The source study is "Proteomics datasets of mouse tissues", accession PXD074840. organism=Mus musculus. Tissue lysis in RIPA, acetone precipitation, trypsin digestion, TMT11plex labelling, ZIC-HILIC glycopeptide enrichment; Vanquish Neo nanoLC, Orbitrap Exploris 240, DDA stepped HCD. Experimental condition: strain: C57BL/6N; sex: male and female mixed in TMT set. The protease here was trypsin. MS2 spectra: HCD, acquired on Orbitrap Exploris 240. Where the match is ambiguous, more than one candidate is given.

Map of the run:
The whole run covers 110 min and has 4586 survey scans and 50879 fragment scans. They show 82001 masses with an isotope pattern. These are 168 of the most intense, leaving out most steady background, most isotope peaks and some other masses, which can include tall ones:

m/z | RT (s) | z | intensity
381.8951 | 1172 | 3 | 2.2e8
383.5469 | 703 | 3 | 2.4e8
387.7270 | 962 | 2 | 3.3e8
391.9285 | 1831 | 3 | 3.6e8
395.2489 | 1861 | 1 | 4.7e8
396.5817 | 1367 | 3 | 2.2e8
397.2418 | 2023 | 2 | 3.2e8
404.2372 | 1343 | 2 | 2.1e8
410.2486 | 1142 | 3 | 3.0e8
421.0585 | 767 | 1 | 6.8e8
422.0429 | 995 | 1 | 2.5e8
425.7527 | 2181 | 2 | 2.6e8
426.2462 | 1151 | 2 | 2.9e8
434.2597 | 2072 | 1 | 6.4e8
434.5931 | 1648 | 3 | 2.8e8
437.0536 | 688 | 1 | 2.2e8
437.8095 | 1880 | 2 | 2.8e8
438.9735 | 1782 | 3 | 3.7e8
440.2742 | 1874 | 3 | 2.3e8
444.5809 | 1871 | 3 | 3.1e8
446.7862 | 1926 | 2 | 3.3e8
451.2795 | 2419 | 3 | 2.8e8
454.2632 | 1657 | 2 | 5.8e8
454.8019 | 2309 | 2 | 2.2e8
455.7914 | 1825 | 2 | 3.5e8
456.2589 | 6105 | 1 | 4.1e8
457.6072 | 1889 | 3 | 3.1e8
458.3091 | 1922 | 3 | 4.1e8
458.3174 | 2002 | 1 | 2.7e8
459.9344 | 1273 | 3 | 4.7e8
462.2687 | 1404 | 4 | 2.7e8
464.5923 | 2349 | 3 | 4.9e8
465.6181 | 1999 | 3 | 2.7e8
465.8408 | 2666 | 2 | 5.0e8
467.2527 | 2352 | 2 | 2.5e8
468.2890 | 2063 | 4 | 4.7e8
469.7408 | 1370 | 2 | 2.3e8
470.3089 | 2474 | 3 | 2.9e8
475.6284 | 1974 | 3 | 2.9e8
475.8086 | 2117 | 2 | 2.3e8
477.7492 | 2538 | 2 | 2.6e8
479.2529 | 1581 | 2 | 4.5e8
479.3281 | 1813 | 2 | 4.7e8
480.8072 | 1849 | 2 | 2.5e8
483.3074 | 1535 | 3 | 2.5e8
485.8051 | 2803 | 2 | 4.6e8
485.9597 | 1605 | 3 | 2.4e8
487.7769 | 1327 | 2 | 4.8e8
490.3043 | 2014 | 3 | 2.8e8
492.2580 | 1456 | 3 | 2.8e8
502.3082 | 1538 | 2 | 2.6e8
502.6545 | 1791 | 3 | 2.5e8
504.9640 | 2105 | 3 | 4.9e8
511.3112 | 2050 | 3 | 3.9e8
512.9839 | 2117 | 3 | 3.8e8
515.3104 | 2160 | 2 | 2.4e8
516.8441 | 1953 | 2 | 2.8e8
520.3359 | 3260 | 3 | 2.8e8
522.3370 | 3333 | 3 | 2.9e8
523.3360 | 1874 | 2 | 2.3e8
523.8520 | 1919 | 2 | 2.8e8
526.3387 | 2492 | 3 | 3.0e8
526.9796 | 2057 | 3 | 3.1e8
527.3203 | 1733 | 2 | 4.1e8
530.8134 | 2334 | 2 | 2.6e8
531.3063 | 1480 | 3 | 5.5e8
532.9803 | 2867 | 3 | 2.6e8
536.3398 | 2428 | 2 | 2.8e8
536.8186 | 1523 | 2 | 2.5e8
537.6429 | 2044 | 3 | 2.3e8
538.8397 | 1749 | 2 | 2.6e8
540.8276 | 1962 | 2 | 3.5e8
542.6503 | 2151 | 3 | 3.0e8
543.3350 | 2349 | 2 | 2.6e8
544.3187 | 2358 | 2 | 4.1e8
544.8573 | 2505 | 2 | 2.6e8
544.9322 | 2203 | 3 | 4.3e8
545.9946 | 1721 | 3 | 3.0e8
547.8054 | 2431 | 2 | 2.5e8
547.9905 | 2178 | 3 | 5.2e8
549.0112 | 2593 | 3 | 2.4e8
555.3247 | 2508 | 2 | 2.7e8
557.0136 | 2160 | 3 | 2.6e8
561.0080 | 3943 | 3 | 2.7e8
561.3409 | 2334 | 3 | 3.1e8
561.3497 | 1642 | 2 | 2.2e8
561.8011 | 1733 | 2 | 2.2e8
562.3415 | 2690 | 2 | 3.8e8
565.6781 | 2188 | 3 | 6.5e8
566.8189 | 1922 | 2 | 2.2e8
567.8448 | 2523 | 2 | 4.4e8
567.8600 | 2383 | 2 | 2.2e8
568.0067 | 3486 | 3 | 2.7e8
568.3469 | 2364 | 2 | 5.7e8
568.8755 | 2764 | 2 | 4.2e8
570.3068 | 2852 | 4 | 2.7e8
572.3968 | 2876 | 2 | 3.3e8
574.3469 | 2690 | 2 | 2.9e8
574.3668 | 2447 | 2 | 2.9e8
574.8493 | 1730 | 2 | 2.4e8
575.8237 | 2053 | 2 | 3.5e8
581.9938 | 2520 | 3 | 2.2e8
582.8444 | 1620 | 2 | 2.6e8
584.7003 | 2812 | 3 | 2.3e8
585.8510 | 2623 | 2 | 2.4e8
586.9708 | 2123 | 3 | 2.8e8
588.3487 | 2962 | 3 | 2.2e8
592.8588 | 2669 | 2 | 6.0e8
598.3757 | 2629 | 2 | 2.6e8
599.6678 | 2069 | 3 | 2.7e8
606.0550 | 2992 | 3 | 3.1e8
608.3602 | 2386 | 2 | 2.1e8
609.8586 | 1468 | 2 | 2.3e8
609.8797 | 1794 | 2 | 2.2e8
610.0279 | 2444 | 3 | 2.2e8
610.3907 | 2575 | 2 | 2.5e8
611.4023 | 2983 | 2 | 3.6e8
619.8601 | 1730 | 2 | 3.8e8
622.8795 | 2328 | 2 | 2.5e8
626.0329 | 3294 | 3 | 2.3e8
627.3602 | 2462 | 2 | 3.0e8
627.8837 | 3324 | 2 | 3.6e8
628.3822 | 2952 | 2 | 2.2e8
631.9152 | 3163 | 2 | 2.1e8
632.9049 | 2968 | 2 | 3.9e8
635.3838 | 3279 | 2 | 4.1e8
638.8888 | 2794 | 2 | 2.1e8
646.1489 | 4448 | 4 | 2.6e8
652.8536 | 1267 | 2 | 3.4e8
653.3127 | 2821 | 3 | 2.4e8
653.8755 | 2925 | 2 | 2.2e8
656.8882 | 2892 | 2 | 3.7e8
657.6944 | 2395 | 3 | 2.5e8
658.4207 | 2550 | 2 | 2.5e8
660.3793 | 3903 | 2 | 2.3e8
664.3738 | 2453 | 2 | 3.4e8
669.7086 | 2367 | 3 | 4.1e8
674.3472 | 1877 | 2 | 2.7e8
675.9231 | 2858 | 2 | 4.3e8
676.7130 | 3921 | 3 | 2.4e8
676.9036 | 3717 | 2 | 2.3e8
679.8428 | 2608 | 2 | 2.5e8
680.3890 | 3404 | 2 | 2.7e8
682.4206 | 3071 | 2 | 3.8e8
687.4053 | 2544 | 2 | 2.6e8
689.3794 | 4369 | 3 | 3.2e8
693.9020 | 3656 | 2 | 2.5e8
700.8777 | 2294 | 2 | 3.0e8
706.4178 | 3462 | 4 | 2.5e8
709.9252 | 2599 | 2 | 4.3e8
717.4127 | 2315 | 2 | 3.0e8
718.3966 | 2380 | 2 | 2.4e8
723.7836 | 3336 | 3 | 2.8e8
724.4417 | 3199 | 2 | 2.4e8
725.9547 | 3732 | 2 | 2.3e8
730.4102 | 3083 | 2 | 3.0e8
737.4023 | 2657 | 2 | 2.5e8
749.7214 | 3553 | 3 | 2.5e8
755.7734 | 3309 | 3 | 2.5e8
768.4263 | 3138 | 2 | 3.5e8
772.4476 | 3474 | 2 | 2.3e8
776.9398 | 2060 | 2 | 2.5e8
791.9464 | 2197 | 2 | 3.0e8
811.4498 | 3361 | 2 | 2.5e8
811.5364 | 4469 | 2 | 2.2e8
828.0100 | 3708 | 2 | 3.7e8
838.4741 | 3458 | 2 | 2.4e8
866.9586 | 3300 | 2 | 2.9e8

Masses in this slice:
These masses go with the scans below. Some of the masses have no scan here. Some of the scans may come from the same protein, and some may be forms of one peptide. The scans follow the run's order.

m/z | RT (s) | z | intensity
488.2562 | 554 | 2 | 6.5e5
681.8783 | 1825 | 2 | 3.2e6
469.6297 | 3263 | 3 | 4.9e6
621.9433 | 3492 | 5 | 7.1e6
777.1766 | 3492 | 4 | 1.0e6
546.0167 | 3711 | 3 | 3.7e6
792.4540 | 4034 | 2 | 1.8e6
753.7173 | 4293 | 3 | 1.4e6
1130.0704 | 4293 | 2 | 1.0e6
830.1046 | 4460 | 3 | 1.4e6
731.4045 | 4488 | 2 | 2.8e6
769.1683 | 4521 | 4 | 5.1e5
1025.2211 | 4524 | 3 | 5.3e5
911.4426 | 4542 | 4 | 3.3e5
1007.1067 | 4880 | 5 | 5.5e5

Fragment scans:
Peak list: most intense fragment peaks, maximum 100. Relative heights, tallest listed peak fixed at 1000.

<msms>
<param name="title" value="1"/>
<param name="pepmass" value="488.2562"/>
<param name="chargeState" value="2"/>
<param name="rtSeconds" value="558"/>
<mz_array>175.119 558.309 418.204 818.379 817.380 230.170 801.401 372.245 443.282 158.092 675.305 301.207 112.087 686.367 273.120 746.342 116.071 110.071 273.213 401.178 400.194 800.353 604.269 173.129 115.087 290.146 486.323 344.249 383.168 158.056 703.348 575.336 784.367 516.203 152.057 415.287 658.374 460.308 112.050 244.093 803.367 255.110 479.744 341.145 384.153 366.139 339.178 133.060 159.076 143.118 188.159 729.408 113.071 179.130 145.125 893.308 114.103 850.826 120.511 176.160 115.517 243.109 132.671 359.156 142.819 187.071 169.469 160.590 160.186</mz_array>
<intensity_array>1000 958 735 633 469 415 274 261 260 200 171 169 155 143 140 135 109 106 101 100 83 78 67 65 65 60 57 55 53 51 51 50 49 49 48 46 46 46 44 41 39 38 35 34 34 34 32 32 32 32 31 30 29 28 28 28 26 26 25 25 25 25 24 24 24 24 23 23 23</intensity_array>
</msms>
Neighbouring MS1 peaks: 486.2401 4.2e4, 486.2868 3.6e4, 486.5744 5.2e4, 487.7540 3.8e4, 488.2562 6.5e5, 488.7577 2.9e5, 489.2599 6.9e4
Proposed peptide: [TMT6plex]-AAADQDR
How sure: confident
What each peak is: {"112.09": "imm(R-NH3)", "158.09": "y1-NH3+", "159.08": "AD-CO internal", "175.12": "y1+", "187.07": "AD internal", "230.17": "intact tag", "244.09": "DQ internal", "273.12": "y2-NH3+", "273.21": "a1+", "290.15": "y2+", "301.21": "b1+", "344.25": "a2+", "372.25": "b2+", "400.19": "y3-H2O+", "401.18": "y3-NH3+", "415.29": "a3+", "418.20": "y3+", "443.28": "b3+", "479.74": "precursor-NH3++", "516.20": "y4-NH3+", "558.31": "b4+", "604.27": "y5+", "658.37": "a5+", "675.31": "y6+", "686.37": "b5+", "784.37": "b6-NH3+", "801.40": "b6+"}

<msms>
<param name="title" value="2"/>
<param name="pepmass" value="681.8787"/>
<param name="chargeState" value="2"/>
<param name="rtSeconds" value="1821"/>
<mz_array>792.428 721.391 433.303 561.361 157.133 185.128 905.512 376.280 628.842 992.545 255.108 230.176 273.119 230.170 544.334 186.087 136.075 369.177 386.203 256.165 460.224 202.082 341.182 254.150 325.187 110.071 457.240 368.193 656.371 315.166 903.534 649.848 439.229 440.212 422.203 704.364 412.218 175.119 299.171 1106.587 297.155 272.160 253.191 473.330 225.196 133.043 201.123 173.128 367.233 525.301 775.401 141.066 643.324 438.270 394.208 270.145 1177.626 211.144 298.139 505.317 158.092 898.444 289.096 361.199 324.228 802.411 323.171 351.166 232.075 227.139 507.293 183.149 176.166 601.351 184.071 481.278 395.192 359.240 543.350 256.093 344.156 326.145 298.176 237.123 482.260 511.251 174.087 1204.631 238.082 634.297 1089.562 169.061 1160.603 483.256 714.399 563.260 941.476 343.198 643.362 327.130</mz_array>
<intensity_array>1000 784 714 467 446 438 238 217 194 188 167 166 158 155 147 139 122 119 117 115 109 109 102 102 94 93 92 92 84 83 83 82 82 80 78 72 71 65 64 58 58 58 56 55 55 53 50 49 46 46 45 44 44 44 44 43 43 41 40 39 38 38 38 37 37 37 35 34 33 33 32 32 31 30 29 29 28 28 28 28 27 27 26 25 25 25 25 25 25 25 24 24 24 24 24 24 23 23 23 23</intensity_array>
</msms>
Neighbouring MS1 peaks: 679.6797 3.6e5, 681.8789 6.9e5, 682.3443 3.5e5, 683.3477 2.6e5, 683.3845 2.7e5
Proposed peptide: unidentified

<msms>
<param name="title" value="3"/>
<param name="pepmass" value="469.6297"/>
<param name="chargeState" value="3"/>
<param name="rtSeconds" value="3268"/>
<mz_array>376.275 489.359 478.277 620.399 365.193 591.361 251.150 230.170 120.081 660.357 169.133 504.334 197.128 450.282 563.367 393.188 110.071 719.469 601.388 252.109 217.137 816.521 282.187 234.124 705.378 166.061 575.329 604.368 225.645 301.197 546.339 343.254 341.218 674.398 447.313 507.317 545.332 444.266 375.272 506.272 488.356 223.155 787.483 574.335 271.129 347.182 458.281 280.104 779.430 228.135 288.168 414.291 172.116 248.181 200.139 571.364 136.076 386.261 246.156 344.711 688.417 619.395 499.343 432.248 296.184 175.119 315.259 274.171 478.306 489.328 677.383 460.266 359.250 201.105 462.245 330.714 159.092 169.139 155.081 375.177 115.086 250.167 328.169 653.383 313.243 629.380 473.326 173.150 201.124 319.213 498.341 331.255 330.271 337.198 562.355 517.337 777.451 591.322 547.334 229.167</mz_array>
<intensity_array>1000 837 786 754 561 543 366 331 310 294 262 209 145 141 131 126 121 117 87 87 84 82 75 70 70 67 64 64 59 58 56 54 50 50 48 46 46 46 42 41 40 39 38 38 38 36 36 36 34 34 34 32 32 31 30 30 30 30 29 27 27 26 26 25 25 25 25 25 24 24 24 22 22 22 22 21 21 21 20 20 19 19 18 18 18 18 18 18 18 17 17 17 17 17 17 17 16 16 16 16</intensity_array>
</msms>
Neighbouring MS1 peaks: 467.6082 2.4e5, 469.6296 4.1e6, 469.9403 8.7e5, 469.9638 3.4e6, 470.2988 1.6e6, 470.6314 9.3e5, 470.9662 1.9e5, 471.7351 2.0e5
Proposed peptide: IHNLIPVMLK[TMT6plex]
How sure: confident
What each peak is: {"110.07": "imm(H)", "169.13": "PV-CO internal", "197.13": "PV internal", "200.14": "NL-CO internal", "223.16": "a2+", "228.14": "NL internal", "230.17": "intact tag", "251.15": "b2+", "252.11": "HN internal", "296.18": "b5++", "328.17": "PVM internal", "337.20": "a3+", "341.22": "NLI internal", "344.71": "b6++", "347.18": "b3-H2O+", "359.25": "y1-NH3+", "365.19": "b3+", "376.28": "y1+", "450.28": "a4+", "460.27": "b4-H2O+", "478.28": "b4+", "489.36": "y2+", "563.37": "a5+", "574.34": "b5-NH3+", "591.36": "b5+", "620.40": "y3+", "688.42": "b6+", "719.47": "y4+", "787.48": "b7+", "816.52": "y5+"}

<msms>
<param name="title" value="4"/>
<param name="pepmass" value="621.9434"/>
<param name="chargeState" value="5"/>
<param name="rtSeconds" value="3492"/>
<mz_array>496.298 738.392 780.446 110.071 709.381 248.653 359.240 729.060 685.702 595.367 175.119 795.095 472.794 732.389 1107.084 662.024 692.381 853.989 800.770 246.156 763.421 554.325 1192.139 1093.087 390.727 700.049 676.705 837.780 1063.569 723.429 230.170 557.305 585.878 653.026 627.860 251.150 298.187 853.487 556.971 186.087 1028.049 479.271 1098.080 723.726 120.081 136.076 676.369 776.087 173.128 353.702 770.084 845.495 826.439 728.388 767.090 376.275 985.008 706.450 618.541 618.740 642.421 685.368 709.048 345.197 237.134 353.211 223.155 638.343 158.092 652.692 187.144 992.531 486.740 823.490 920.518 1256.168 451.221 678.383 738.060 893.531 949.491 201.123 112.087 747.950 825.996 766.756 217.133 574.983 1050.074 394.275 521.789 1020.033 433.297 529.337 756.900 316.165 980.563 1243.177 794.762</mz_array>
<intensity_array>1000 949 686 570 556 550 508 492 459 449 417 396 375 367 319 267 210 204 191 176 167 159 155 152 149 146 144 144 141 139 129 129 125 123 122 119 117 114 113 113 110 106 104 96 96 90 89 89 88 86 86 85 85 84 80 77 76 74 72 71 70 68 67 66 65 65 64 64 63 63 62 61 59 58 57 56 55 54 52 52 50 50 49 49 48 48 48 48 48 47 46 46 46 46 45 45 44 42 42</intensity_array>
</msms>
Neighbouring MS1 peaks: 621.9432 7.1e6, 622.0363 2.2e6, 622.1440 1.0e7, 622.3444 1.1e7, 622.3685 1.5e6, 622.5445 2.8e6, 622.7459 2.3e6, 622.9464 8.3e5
Proposed peptide: [TMT6plex]-DK[TMT6plex]LEYFEERPFAAASIGQVHLAR
How sure: confident
What each peak is: {"110.07": "imm(H)", "112.09": "imm(R-NH3)", "120.08": "imm(F)", "136.08": "imm(Y)", "158.09": "y1-NH3+", "173.13": "SI-CO internal", "175.12": "y1+", "186.09": "GQ internal", "201.12": "SI internal", "223.16": "HL-CO internal", "230.17": "intact tag", "237.13": "VH internal", "246.16": "y2+", "248.65": "y4++", "251.15": "HL internal", "298.19": "y5++", "316.17": "PFA internal", "345.20": "b1+", "353.70": "y6-NH3++", "359.24": "y3+", "390.73": "y7++", "472.79": "b4++", "479.27": "y4-NH3+", "496.30": "y4+", "554.33": "b5++", "556.97": "b9+++", "557.31": "b9+++ isotope", "574.98": "y16+++", "595.37": "y5+", "618.54": "precursor-NH3^5", "618.74": "precursor-NH3^5 isotope", "627.86": "b6++", "638.34": "b11+++", "662.02": "b12+++", "685.70": "b13+++", "692.38": "b7++", "709.38": "b14+++", "723.43": "y6+", "738.39": "b15+++", "756.90": "b8++", "763.42": "y7-NH3+", "776.09": "b16+++", "780.45": "y7+", "795.10": "b17+++", "826.44": "b9-NH3++", "837.78": "b18+++", "893.53": "y8+", "980.56": "y9+", "992.53": "b12++", "1028.05": "b13++", "1063.57": "b14++", "1098.08": "b15-H2O++", "1107.08": "b15++", "1192.14": "b17++", "1256.17": "b18++"}

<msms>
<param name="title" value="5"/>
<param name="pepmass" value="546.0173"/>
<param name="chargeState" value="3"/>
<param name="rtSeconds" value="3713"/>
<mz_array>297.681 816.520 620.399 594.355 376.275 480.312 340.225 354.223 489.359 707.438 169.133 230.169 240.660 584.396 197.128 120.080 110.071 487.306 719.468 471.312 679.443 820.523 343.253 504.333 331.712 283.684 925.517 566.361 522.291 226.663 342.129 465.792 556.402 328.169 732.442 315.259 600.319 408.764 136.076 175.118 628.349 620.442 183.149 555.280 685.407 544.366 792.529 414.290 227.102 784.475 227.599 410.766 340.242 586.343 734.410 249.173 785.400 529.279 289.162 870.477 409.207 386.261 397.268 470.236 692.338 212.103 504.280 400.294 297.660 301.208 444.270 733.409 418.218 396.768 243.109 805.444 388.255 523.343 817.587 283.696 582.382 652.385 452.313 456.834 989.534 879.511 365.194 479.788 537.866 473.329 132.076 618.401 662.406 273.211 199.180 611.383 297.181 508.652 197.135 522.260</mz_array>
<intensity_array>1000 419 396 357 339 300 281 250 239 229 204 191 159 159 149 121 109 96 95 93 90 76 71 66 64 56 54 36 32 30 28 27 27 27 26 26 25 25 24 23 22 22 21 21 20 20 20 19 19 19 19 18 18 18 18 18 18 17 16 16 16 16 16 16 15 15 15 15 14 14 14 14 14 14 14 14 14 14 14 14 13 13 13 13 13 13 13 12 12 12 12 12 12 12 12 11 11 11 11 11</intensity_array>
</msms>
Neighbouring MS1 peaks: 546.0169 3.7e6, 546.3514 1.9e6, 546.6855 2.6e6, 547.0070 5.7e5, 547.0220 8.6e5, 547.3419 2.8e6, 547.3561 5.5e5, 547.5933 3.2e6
Relative to scan 3, this peptide measures about 229.16 Da heavier. Shared peaks include scan 3's y1+, y2+, y3+, y4+ and y5+. Moved by the same mass, divided by the ion's charge: scan 3's b2+ to 480.31, b3+ to 594.36, b4+ to 707.44, b5+ to 820.52, b5++ to 410.77.
Proposed peptide: [TMT6plex]-IHNLIPVMLK[TMT6plex]
How sure: confident
What each peak is: {"110.07": "imm(H)", "169.13": "PV-CO internal", "197.13": "PV internal", "230.17": "intact tag", "240.66": "b2++", "297.68": "b3++", "315.26": "a1+", "328.17": "PVM internal", "343.25": "b1+", "354.22": "b4++", "365.19": "HNL internal", "376.28": "y1+", "408.76": "y5++", "410.77": "b5++", "452.31": "a2+", "480.31": "b2+", "489.36": "y2+", "566.36": "a3+", "594.36": "b3+", "620.40": "y3+", "679.44": "a4+", "707.44": "b4+", "719.47": "y4+", "792.53": "a5+", "816.52": "y5+", "820.52": "b5+"}

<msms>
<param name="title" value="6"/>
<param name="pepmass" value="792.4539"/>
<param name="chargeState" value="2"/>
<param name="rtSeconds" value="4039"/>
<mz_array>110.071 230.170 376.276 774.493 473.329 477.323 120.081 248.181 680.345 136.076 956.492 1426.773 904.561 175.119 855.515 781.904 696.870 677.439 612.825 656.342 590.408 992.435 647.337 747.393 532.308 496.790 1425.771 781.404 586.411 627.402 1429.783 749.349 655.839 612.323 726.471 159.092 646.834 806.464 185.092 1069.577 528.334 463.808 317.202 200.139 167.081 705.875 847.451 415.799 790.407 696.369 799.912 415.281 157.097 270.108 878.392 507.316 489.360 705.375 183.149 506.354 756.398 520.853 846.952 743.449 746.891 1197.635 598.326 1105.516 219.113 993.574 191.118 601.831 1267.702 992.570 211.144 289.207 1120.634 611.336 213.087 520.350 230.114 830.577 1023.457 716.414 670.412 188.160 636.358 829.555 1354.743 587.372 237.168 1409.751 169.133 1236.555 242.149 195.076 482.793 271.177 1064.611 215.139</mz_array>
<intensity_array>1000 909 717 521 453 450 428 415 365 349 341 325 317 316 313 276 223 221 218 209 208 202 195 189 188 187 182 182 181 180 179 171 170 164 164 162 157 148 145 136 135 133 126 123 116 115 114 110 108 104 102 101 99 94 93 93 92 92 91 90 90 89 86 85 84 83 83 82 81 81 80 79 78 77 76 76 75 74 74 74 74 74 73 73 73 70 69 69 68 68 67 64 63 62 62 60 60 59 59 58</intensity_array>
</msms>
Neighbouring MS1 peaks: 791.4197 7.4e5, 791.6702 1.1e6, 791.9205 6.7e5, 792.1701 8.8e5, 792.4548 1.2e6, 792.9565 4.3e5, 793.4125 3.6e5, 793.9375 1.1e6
Proposed peptide: [TMT6plex]-SFTDLYIQVIR
How sure: confident
What each peak is: {"120.08": "imm(F)", "136.08": "imm(Y)", "175.12": "y1+", "230.17": "intact tag", "271.18": "y2-NH3+", "289.21": "a1+", "317.20": "b1+", "680.35": "b4+", "904.56": "y7+", "956.49": "b6+", "1069.58": "b7+", "1120.63": "y9+", "1197.64": "b8+", "1267.70": "y10+"}

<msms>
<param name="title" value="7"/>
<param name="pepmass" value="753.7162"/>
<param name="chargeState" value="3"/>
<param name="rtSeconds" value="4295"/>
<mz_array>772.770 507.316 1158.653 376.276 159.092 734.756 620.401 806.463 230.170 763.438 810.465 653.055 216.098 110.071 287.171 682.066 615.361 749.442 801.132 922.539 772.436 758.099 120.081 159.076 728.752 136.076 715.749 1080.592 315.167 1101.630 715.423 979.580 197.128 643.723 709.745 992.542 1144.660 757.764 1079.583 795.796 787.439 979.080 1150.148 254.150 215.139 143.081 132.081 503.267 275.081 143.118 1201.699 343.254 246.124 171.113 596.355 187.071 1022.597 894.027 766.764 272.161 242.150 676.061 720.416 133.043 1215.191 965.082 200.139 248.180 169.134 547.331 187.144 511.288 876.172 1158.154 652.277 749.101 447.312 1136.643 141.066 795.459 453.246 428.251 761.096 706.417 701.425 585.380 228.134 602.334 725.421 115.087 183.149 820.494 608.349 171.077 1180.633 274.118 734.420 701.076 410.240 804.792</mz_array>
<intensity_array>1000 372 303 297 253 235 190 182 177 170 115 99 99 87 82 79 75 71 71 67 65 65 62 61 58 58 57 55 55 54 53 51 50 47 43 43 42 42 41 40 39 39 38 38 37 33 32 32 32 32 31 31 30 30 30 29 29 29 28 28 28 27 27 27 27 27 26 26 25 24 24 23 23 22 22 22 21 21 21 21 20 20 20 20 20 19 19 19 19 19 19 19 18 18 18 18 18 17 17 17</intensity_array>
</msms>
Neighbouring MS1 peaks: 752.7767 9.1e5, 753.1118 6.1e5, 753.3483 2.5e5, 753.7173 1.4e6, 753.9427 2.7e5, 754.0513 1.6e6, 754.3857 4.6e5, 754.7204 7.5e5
Proposed peptide: TGGVLTYC[Carbamidomethyl]NLTSWGELMK[TMT6plex]
How sure: confident
What each peak is: {"133.04": "imm(C(cam))", "136.08": "imm(Y)", "141.07": "b2-H2O+", "159.08": "b2+", "159.09": "imm(W)", "216.10": "b3+", "230.17": "intact tag", "287.17": "a4+", "315.17": "b4+", "376.28": "y1+", "410.24": "b5-H2O+", "428.25": "b5+", "507.32": "y2+", "511.29": "b6-H2O+", "620.40": "y3+", "749.44": "y4+", "806.46": "y5+", "992.54": "y6+", "1079.58": "y7+", "1080.59": "y7+ isotope", "1180.63": "y8+"}

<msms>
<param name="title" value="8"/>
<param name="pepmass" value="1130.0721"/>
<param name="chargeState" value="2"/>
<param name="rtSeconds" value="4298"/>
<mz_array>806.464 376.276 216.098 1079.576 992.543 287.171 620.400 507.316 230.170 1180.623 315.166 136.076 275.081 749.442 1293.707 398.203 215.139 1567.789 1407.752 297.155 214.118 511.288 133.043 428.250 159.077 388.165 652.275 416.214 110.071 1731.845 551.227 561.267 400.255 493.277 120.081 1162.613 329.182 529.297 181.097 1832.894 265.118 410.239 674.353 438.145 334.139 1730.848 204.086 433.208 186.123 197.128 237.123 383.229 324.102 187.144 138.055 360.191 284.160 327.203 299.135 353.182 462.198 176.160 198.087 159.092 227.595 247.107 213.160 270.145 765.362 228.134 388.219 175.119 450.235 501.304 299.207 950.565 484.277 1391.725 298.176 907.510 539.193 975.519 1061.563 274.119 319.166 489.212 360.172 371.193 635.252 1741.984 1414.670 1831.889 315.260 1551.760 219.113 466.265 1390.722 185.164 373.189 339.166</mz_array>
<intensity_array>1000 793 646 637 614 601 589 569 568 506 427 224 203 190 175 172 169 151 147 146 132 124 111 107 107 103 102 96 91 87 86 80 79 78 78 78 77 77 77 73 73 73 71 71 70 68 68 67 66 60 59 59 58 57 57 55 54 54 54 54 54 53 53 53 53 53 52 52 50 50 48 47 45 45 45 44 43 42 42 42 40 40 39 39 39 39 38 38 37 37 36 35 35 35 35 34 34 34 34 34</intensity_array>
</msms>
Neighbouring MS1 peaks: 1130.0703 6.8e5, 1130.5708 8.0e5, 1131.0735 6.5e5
The same neutral mass as scan 7, at another charge and at about the same time. Recurring here: scan 7's y1+, y2+, y3+, y4+, y5+, y6+, y7+ and y8+.
Proposed peptide: TGGVLTYC[Carbamidomethyl]NLTSWGELMK[TMT6plex]
How sure: confident
What each peak is: {"133.04": "imm(C(cam))", "136.08": "imm(Y)", "159.08": "b2+", "159.09": "imm(W)", "185.16": "VL-CO internal", "187.14": "LT-CO internal", "197.13": "LT-H2O internal", "198.09": "b3-H2O+", "213.16": "VL internal", "214.12": "GGV internal", "215.14": "LT internal", "216.10": "b3+", "228.13": "NL internal", "230.17": "intact tag", "237.12": "TY-CO internal", "247.11": "TY-H2O internal", "265.12": "TY internal", "274.12": "SW internal", "275.08": "C[Carbamidomethyl]N internal", "287.17": "a4+", "297.16": "b4-H2O+", "315.17": "b4+", "324.10": "YC[Carbamidomethyl] internal", "327.20": "GGVL internal", "329.18": "NLT internal", "376.28": "y1+", "388.17": "C[Carbamidomethyl]NL internal", "400.26": "a5+", "410.24": "b5-H2O+", "416.21": "NLTS internal", "428.25": "b5+", "438.15": "YC[Carbamidomethyl]N internal", "489.21": "C[Carbamidomethyl]NLT internal", "501.30": "a6+", "507.32": "y2+", "511.29": "b6-H2O+", "529.30": "b6+", "539.19": "TYC[Carbamidomethyl]N internal", "551.23": "YC[Carbamidomethyl]NL internal", "620.40": "y3+", "674.35": "b7-H2O+", "749.44": "y4+", "806.46": "y5+", "975.52": "y6-NH3+", "992.54": "y6+", "1061.56": "y7-H2O+", "1079.58": "y7+", "1162.61": "y8-H2O+", "1180.62": "y8+", "1293.71": "y9+", "1390.72": "y10-NH3+", "1391.73": "y10-NH3+ isotope", "1407.75": "y10+", "1567.79": "y11+", "1730.85": "y12+", "1731.85": "y12+ isotope", "1831.89": "y13+", "1832.89": "y13+ isotope"}

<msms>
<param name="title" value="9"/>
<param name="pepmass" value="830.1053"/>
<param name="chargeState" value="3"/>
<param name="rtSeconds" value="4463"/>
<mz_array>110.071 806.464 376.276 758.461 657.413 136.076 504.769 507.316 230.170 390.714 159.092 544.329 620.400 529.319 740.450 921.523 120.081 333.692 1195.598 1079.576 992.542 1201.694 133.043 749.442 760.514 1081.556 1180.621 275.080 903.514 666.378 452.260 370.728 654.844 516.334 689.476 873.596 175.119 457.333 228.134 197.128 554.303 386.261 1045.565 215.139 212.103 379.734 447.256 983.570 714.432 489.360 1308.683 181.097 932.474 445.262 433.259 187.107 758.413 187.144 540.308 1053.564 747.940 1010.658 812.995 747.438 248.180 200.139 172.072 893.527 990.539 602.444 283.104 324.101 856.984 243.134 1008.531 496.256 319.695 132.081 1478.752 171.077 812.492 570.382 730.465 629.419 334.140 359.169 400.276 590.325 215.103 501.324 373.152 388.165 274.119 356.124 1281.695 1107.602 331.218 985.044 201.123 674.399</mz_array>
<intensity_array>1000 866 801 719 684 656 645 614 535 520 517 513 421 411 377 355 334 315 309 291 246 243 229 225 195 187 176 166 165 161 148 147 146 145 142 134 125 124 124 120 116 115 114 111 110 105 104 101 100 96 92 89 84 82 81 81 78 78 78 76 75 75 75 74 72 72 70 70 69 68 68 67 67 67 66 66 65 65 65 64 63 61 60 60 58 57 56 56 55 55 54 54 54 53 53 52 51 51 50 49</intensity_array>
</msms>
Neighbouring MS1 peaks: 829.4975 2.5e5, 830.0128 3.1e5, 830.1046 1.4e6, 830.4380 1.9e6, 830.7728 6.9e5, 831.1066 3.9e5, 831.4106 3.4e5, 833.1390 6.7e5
Relative to scan 8, this peptide measures about 229.16 Da heavier. Recurring here: scan 8's y1+, y2+, y3+, y4+, y5+, y6+, y7+ and y8+. Shifted by that mass: scan 8's b3+ to 445.26, b4+ to 544.33, b5+ to 657.41, b6+ to 758.46.
Proposed peptide: [TMT6plex]-TGGVLTYC[Carbamidomethyl]NLTSWGELMK[TMT6plex]
How sure: confident
What each peak is: {"133.04": "imm(C(cam))", "136.08": "imm(Y)", "159.09": "imm(W)", "187.14": "LT-CO internal", "197.13": "LT-H2O internal", "200.14": "NL-CO internal", "215.14": "LT internal", "228.13": "NL internal", "230.17": "intact tag", "243.13": "EL internal", "274.12": "SW internal", "275.08": "C[Carbamidomethyl]N internal", "324.10": "YC[Carbamidomethyl] internal", "331.22": "b1+", "373.15": "WGE internal", "376.28": "y1+", "388.17": "C[Carbamidomethyl]NL internal", "445.26": "b3+", "507.32": "y2+", "516.33": "a4+", "544.33": "b4+", "620.40": "y3+", "629.42": "a5+", "657.41": "b5+", "730.47": "a6+", "740.45": "b6-H2O+", "749.44": "y4+", "758.46": "b6+", "806.46": "y5+", "893.53": "a7+", "903.51": "b7-H2O+", "921.52": "b7+", "992.54": "y6+", "1053.56": "a8+", "1079.58": "y7+", "1081.56": "b8+", "1180.62": "y8+", "1195.60": "b9+", "1308.68": "b10+", "1478.75": "b12-H2O+"}

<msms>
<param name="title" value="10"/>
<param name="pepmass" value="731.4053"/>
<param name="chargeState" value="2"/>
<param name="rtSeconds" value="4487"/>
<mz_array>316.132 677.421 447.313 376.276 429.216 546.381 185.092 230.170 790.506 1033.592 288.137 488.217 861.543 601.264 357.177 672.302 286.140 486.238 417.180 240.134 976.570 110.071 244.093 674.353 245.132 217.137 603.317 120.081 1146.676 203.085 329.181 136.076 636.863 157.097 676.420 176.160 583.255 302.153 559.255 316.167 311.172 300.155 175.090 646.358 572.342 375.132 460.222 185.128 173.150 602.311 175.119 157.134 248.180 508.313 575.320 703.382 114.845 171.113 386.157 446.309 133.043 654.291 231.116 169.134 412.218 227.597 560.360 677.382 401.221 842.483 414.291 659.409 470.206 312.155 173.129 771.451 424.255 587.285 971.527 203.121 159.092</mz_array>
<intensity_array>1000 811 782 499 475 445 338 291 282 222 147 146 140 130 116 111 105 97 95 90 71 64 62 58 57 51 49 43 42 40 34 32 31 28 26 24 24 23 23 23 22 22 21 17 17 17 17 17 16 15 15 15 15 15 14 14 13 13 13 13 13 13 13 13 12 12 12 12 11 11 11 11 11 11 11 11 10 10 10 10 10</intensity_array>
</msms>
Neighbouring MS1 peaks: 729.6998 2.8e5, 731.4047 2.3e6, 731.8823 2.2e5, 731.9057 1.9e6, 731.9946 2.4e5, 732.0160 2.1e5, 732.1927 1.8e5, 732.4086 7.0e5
Proposed peptide: [Acetyl]-AAMLGDAIMVAK[TMT6plex]
How sure: confident
What each peak is: {"157.10": "a2+", "157.13": "AI-CO internal", "171.11": "LG internal", "175.09": "AM-CO internal", "185.09": "b2+", "185.13": "AI internal", "203.09": "AM internal", "203.12": "MV-CO internal", "217.14": "ML-CO internal", "230.17": "intact tag", "231.12": "MV internal", "244.09": "GDA internal", "245.13": "ML internal", "286.14": "LGD internal", "288.14": "a3+", "300.16": "DAI internal", "302.15": "MLG internal", "316.13": "b3+", "316.17": "AML internal", "357.18": "LGDA internal", "376.28": "y1+", "401.22": "a4+", "417.18": "MLGD internal", "429.22": "b4+", "447.31": "y2+", "486.24": "b5+", "546.38": "y3+", "583.26": "b6-H2O+", "601.26": "b6+", "654.29": "b7-H2O+", "659.41": "y4-H2O+", "672.30": "b7+", "677.42": "y4+", "790.51": "y5+", "861.54": "y6+", "976.57": "y7+", "1033.59": "y8+", "1146.68": "y9+"}

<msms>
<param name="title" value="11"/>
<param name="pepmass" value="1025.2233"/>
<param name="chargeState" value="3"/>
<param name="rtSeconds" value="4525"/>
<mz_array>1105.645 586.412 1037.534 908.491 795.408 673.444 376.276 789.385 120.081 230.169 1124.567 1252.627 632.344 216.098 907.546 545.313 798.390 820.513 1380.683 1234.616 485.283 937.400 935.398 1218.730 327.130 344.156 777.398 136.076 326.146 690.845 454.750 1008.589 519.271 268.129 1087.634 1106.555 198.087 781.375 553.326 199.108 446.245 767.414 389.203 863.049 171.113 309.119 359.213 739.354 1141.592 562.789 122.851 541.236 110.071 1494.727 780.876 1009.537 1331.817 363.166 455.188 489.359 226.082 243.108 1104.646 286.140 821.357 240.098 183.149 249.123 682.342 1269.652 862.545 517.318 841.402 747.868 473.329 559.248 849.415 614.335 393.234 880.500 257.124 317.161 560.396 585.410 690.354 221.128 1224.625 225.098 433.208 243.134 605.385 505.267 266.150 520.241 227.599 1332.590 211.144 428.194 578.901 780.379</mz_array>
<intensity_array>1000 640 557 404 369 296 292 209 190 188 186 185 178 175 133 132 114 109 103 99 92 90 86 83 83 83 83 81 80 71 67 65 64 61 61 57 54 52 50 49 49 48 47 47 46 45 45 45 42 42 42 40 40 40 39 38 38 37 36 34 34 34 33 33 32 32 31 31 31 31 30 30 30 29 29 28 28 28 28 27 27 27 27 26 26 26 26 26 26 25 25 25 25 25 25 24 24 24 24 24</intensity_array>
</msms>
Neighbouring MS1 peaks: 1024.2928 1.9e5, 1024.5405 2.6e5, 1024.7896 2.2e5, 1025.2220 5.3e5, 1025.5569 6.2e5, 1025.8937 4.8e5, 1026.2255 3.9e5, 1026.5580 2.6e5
Proposed peptide: [TMT6plex]-ESVSYLESQQNTFLIPTSFSPLK[TMT6plex]
How sure: confident
What each peak is: {"120.08": "imm(F)", "136.08": "imm(Y)", "171.11": "PT-CO internal", "183.15": "IP-CO internal", "198.09": "SQ-H2O internal", "199.11": "PT internal", "211.14": "IP internal", "216.10": "SQ internal", "221.13": "TF-CO internal", "230.17": "intact tag", "243.11": "QN internal", "243.13": "LE internal", "249.12": "TF internal", "257.12": "QQ internal", "268.13": "PTS-H2O internal", "286.14": "PTS internal", "326.15": "SQQ-H2O internal", "344.16": "SQQ internal", "359.21": "b1+", "363.17": "NTF internal", "376.28": "y1+", "433.21": "PTSF internal", "446.25": "b2+", "489.36": "y2+", "517.32": "a3+", "520.24": "PTSFS internal", "545.31": "b3+", "553.33": "y8++", "586.41": "y3+", "614.34": "b4-H2O+", "632.34": "b4+", "673.44": "y4+", "767.41": "a5+", "777.40": "b5-H2O+", "795.41": "b5+", "820.51": "y5+", "880.50": "a6+", "907.55": "y6+", "908.49": "b6+", "1008.59": "y7+", "1009.54": "a7+", "1037.53": "b7+", "1087.63": "y8-H2O+", "1105.65": "y8+", "1106.56": "b8-H2O+", "1124.57": "b8+", "1218.73": "y9+", "1224.63": "a9+", "1234.62": "b9-H2O+", "1252.63": "b9+", "1331.82": "y10+", "1380.68": "b10+", "1494.73": "b11+"}

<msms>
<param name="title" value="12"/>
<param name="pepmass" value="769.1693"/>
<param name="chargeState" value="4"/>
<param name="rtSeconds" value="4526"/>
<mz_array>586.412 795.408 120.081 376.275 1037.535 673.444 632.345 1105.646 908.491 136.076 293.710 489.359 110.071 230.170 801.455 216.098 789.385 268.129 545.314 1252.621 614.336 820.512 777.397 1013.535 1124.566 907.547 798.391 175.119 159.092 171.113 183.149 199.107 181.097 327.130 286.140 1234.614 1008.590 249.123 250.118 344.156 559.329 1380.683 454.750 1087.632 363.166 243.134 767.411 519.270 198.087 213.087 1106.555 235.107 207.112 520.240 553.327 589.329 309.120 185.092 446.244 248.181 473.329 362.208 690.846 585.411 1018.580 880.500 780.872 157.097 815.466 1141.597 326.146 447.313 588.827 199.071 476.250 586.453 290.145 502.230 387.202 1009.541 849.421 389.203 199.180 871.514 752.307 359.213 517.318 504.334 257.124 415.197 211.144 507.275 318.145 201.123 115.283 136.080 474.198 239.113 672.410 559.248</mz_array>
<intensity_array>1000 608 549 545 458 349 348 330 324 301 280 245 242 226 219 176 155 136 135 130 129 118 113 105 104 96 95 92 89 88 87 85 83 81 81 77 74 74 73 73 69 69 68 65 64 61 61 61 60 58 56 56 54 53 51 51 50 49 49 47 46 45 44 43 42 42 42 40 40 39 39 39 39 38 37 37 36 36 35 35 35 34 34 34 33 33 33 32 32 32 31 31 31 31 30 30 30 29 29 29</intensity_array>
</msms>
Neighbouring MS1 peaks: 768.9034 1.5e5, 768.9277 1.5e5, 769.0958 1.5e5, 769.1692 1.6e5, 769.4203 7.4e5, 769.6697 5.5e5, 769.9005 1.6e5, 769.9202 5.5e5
Same neutral mass as scan 11, at another charge and at about the same time. Recurring here: that scan's y2+, y3+, y4+, y5+, y6+, y7+, y8+ and y8++.
Proposed peptide: [TMT6plex]-ESVSYLESQQNTFLIPTSFSPLK[TMT6plex]
How sure: confident
What each peak is: {"120.08": "imm(F)", "136.08": "imm(Y)", "157.10": "SP-CO internal", "171.11": "PT-CO internal", "181.10": "PT-H2O internal", "183.15": "IP-CO internal", "185.09": "SP internal", "198.09": "SQ-H2O internal", "199.11": "PT internal", "207.11": "SF-CO internal", "211.14": "IP internal", "216.10": "SQ internal", "230.17": "intact tag", "235.11": "SF internal", "243.13": "LE internal", "249.12": "TF internal", "257.12": "QQ internal", "268.13": "PTS-H2O internal", "286.14": "PTS internal", "293.71": "y3++", "326.15": "SQQ-H2O internal", "344.16": "SQQ internal", "359.21": "b1+", "362.21": "TFL internal", "363.17": "NTF internal", "376.28": "y1+", "446.24": "b2+", "476.25": "NTFL internal", "489.36": "y2+", "517.32": "a3+", "520.24": "PTSFS internal", "545.31": "b3+", "553.33": "y8++", "586.41": "y3+", "614.34": "b4-H2O+", "632.35": "b4+", "673.44": "y4+", "767.41": "a5+", "777.40": "b5-H2O+", "795.41": "b5+", "820.51": "y5+", "880.50": "a6+", "907.55": "y6+", "908.49": "b6+", "1008.59": "y7+", "1009.54": "a7+", "1037.54": "b7+", "1087.63": "y8-H2O+", "1105.65": "y8+", "1106.56": "b8-H2O+", "1124.57": "b8+", "1234.61": "b9-H2O+", "1252.62": "b9+", "1380.68": "b10+"}

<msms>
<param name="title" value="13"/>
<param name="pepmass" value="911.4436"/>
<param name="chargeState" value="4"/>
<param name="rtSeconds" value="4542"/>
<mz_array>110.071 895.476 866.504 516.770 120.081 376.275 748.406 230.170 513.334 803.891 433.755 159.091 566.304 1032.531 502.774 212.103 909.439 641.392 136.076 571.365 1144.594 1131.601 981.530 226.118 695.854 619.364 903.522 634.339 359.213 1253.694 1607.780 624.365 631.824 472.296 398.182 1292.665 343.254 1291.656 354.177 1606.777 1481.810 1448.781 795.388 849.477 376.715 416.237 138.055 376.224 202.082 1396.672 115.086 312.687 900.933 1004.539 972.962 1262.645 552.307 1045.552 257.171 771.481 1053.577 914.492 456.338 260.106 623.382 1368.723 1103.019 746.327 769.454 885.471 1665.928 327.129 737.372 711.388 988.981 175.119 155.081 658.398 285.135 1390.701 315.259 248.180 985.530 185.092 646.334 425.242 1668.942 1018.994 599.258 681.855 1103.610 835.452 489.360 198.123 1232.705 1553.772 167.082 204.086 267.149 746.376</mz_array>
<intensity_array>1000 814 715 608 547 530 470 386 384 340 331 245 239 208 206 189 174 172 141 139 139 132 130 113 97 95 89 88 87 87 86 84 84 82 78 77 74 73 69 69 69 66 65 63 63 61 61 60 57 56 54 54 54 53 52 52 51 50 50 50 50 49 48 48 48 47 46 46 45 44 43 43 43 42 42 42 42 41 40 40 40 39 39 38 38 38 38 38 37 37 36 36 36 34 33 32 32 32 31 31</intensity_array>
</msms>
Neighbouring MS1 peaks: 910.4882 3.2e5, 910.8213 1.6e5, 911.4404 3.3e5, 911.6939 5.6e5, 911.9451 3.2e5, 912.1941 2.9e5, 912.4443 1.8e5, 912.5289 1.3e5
Proposed peptide: [TMT6plex]-ELFEFHVMQTDPNWSNFFYDPQQHK[TMT6plex]
How sure: confident
What each peak is: {"110.07": "imm(H)", "120.08": "imm(F)", "136.08": "imm(Y)", "159.09": "imm(W)", "198.12": "PQ-CO internal", "202.08": "SN internal", "212.10": "PN internal", "226.12": "PQ internal", "230.17": "intact tag", "257.17": "y2++", "260.11": "MQ internal", "285.14": "FH internal", "312.69": "y3-NH3++", "327.13": "DPN internal", "354.18": "PQQ internal", "359.21": "b1+", "376.28": "y1+", "376.72": "y4-NH3++", "398.18": "PNW internal", "425.24": "y5-NH3++", "433.76": "y5++", "472.30": "b2+", "513.33": "y2+", "516.77": "b6++", "566.30": "b7++", "599.26": "PNWSN internal", "619.36": "b3+", "623.38": "y3-H2O+", "624.37": "y3-NH3+", "631.82": "b8++", "641.39": "y3+", "646.33": "y8++", "695.85": "b9++", "737.37": "b10-H2O++", "746.33": "PNWSNF internal", "746.38": "b10++", "748.41": "b4+", "769.45": "y4+", "803.89": "b11++", "849.48": "y5-NH3+", "866.50": "y5+", "895.48": "b5+", "900.93": "b13-NH3++", "909.44": "b13++", "981.53": "y6+", "1004.54": "a6+", "1018.99": "y14++", "1032.53": "b6+", "1103.02": "b16++", "1103.61": "a7+", "1131.60": "b7+", "1144.59": "y7+", "1262.65": "b8+", "1291.66": "y8+", "1292.67": "y8+ isotope", "1390.70": "b9+", "1606.78": "b11+", "1607.78": "b11+ isotope"}

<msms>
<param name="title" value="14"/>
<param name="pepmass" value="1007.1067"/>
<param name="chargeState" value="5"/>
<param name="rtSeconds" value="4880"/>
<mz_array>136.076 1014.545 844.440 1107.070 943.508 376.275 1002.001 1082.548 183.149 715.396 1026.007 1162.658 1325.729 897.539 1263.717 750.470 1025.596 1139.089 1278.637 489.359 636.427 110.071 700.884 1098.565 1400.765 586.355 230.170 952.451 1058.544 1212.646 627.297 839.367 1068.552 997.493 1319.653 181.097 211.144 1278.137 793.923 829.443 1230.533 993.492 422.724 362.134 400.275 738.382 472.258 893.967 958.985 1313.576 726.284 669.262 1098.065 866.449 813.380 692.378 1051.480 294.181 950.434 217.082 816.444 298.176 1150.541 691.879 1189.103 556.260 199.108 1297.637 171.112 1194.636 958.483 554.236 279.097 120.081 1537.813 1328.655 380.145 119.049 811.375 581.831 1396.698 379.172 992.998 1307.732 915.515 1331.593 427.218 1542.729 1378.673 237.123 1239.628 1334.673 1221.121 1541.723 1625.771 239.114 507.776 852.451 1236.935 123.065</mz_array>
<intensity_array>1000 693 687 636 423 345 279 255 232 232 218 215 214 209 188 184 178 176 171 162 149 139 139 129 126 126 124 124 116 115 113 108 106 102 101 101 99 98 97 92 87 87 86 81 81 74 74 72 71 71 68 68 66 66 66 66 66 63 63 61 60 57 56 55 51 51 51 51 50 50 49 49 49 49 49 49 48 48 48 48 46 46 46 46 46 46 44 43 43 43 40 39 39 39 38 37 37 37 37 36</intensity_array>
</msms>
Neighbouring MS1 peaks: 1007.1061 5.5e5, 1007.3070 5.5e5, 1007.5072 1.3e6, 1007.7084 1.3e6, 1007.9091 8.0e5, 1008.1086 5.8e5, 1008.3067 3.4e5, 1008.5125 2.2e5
Proposed peptide: [TMT6plex]-GLWEEVAPTLPDGHFDGILYDTYPLSEEAWHTHQFNFIK[TMT6plex]
How sure: confident
What each peak is: {"110.07": "imm(H)", "120.08": "imm(F)", "136.08": "imm(Y)", "171.11": "VA internal", "181.10": "PT-H2O internal", "183.15": "LP-CO internal", "199.11": "PT internal", "211.14": "LP internal", "217.08": "DT internal", "230.17": "intact tag", "239.11": "HT internal", "279.10": "YD internal", "298.18": "PLS internal", "362.13": "YDT-H2O internal", "376.28": "y1+", "380.15": "YDT internal", "400.28": "b2+", "427.22": "TLPD internal", "489.36": "y2+", "554.24": "PDGHF internal", "556.26": "PLSEE internal", "581.83": "y7++", "586.36": "b3+", "627.30": "PLSEEA internal", "636.43": "y3+", "669.26": "PDGHFD internal", "691.88": "y9-H2O++", "692.38": "y9-NH3++", "700.88": "y9++", "715.40": "b4+", "738.38": "y16+++", "750.47": "y4+", "793.92": "y10++", "816.44": "a5+", "829.44": "y11++", "844.44": "b5+", "866.45": "b14++", "893.97": "y12++", "897.54": "y5+", "915.52": "a6+", "943.51": "b6+", "958.48": "y13++", "958.99": "y13++ isotope", "993.00": "y14-H2O++", "993.49": "y14-NH3++", "997.49": "b16++", "1002.00": "y14++", "1014.55": "b7+", "1025.60": "y6+", "1026.01": "b17++", "1058.54": "y15++", "1082.55": "b18++", "1098.07": "y16-H2O++", "1098.57": "y16-NH3++", "1107.07": "y16++", "1139.09": "b19++", "1162.66": "y7+", "1194.64": "b9-H2O+", "1212.65": "b9+", "1278.14": "b21++", "1278.64": "b21++ isotope", "1319.65": "b22-H2O++", "1325.73": "b10+", "1328.66": "b22++", "1396.70": "y34+++", "1400.77": "y9+", "1537.81": "b12+"}

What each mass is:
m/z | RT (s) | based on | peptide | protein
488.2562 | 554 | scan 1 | [TMT6plex]-AAADQDR | Coq8a
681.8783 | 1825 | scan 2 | unassigned | -
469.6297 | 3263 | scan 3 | IHNLIPVMLK[TMT6plex] | Coq8a
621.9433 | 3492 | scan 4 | [TMT6plex]-DK[TMT6plex]LEYFEERPFAAASIGQVHLAR | Coq8a
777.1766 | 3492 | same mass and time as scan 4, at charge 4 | [TMT6plex]-DK[TMT6plex]LEYFEERPFAAASIGQVHLAR | Coq8a
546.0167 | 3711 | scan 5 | [TMT6plex]-IHNLIPVMLK[TMT6plex] | Coq8a
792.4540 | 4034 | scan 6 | [TMT6plex]-SFTDLYIQVIR | Coq8a
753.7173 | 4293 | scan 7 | TGGVLTYC[Carbamidomethyl]NLTSWGELMK[TMT6plex] | Gamt
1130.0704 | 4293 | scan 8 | TGGVLTYC[Carbamidomethyl]NLTSWGELMK[TMT6plex] | Gamt
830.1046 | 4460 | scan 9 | [TMT6plex]-TGGVLTYC[Carbamidomethyl]NLTSWGELMK[TMT6plex] | Gamt
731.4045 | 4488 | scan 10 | [Acetyl]-AAMLGDAIMVAK[TMT6plex] | Coq8a
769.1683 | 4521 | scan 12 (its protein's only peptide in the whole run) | [TMT6plex]-ESVSYLESQQNTFLIPTSFSPLK[TMT6plex] | Nipsnap3b (rests on one peptide)
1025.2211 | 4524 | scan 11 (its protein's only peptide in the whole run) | [TMT6plex]-ESVSYLESQQNTFLIPTSFSPLK[TMT6plex] | Nipsnap3b (rests on one peptide)
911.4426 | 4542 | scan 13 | [TMT6plex]-ELFEFHVMQTDPNWSNFFYDPQQHK[TMT6plex] | Coq8a
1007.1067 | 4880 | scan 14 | [TMT6plex]-GLWEEVAPTLPDGHFDGILYDTYPLSEEAWHTHQFNFIK[TMT6plex] | Gamt

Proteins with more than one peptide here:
- Scans 1, 3, 4, 5, 6, 10 and 13: 6 peptides of Atypical kinase COQ8A, mitochondrial (Coq8a, Q60936). These scans cover residues 2-13, 323-345, 475-499, 514-531 and 584-593 of its 645 residues.
- Scans 7, 8, 9 and 14: 2 peptides of Guanidinoacetate N-methyltransferase (Gamt, O35969). These scans cover residues 115-153 and 162-179 of its 236 residues.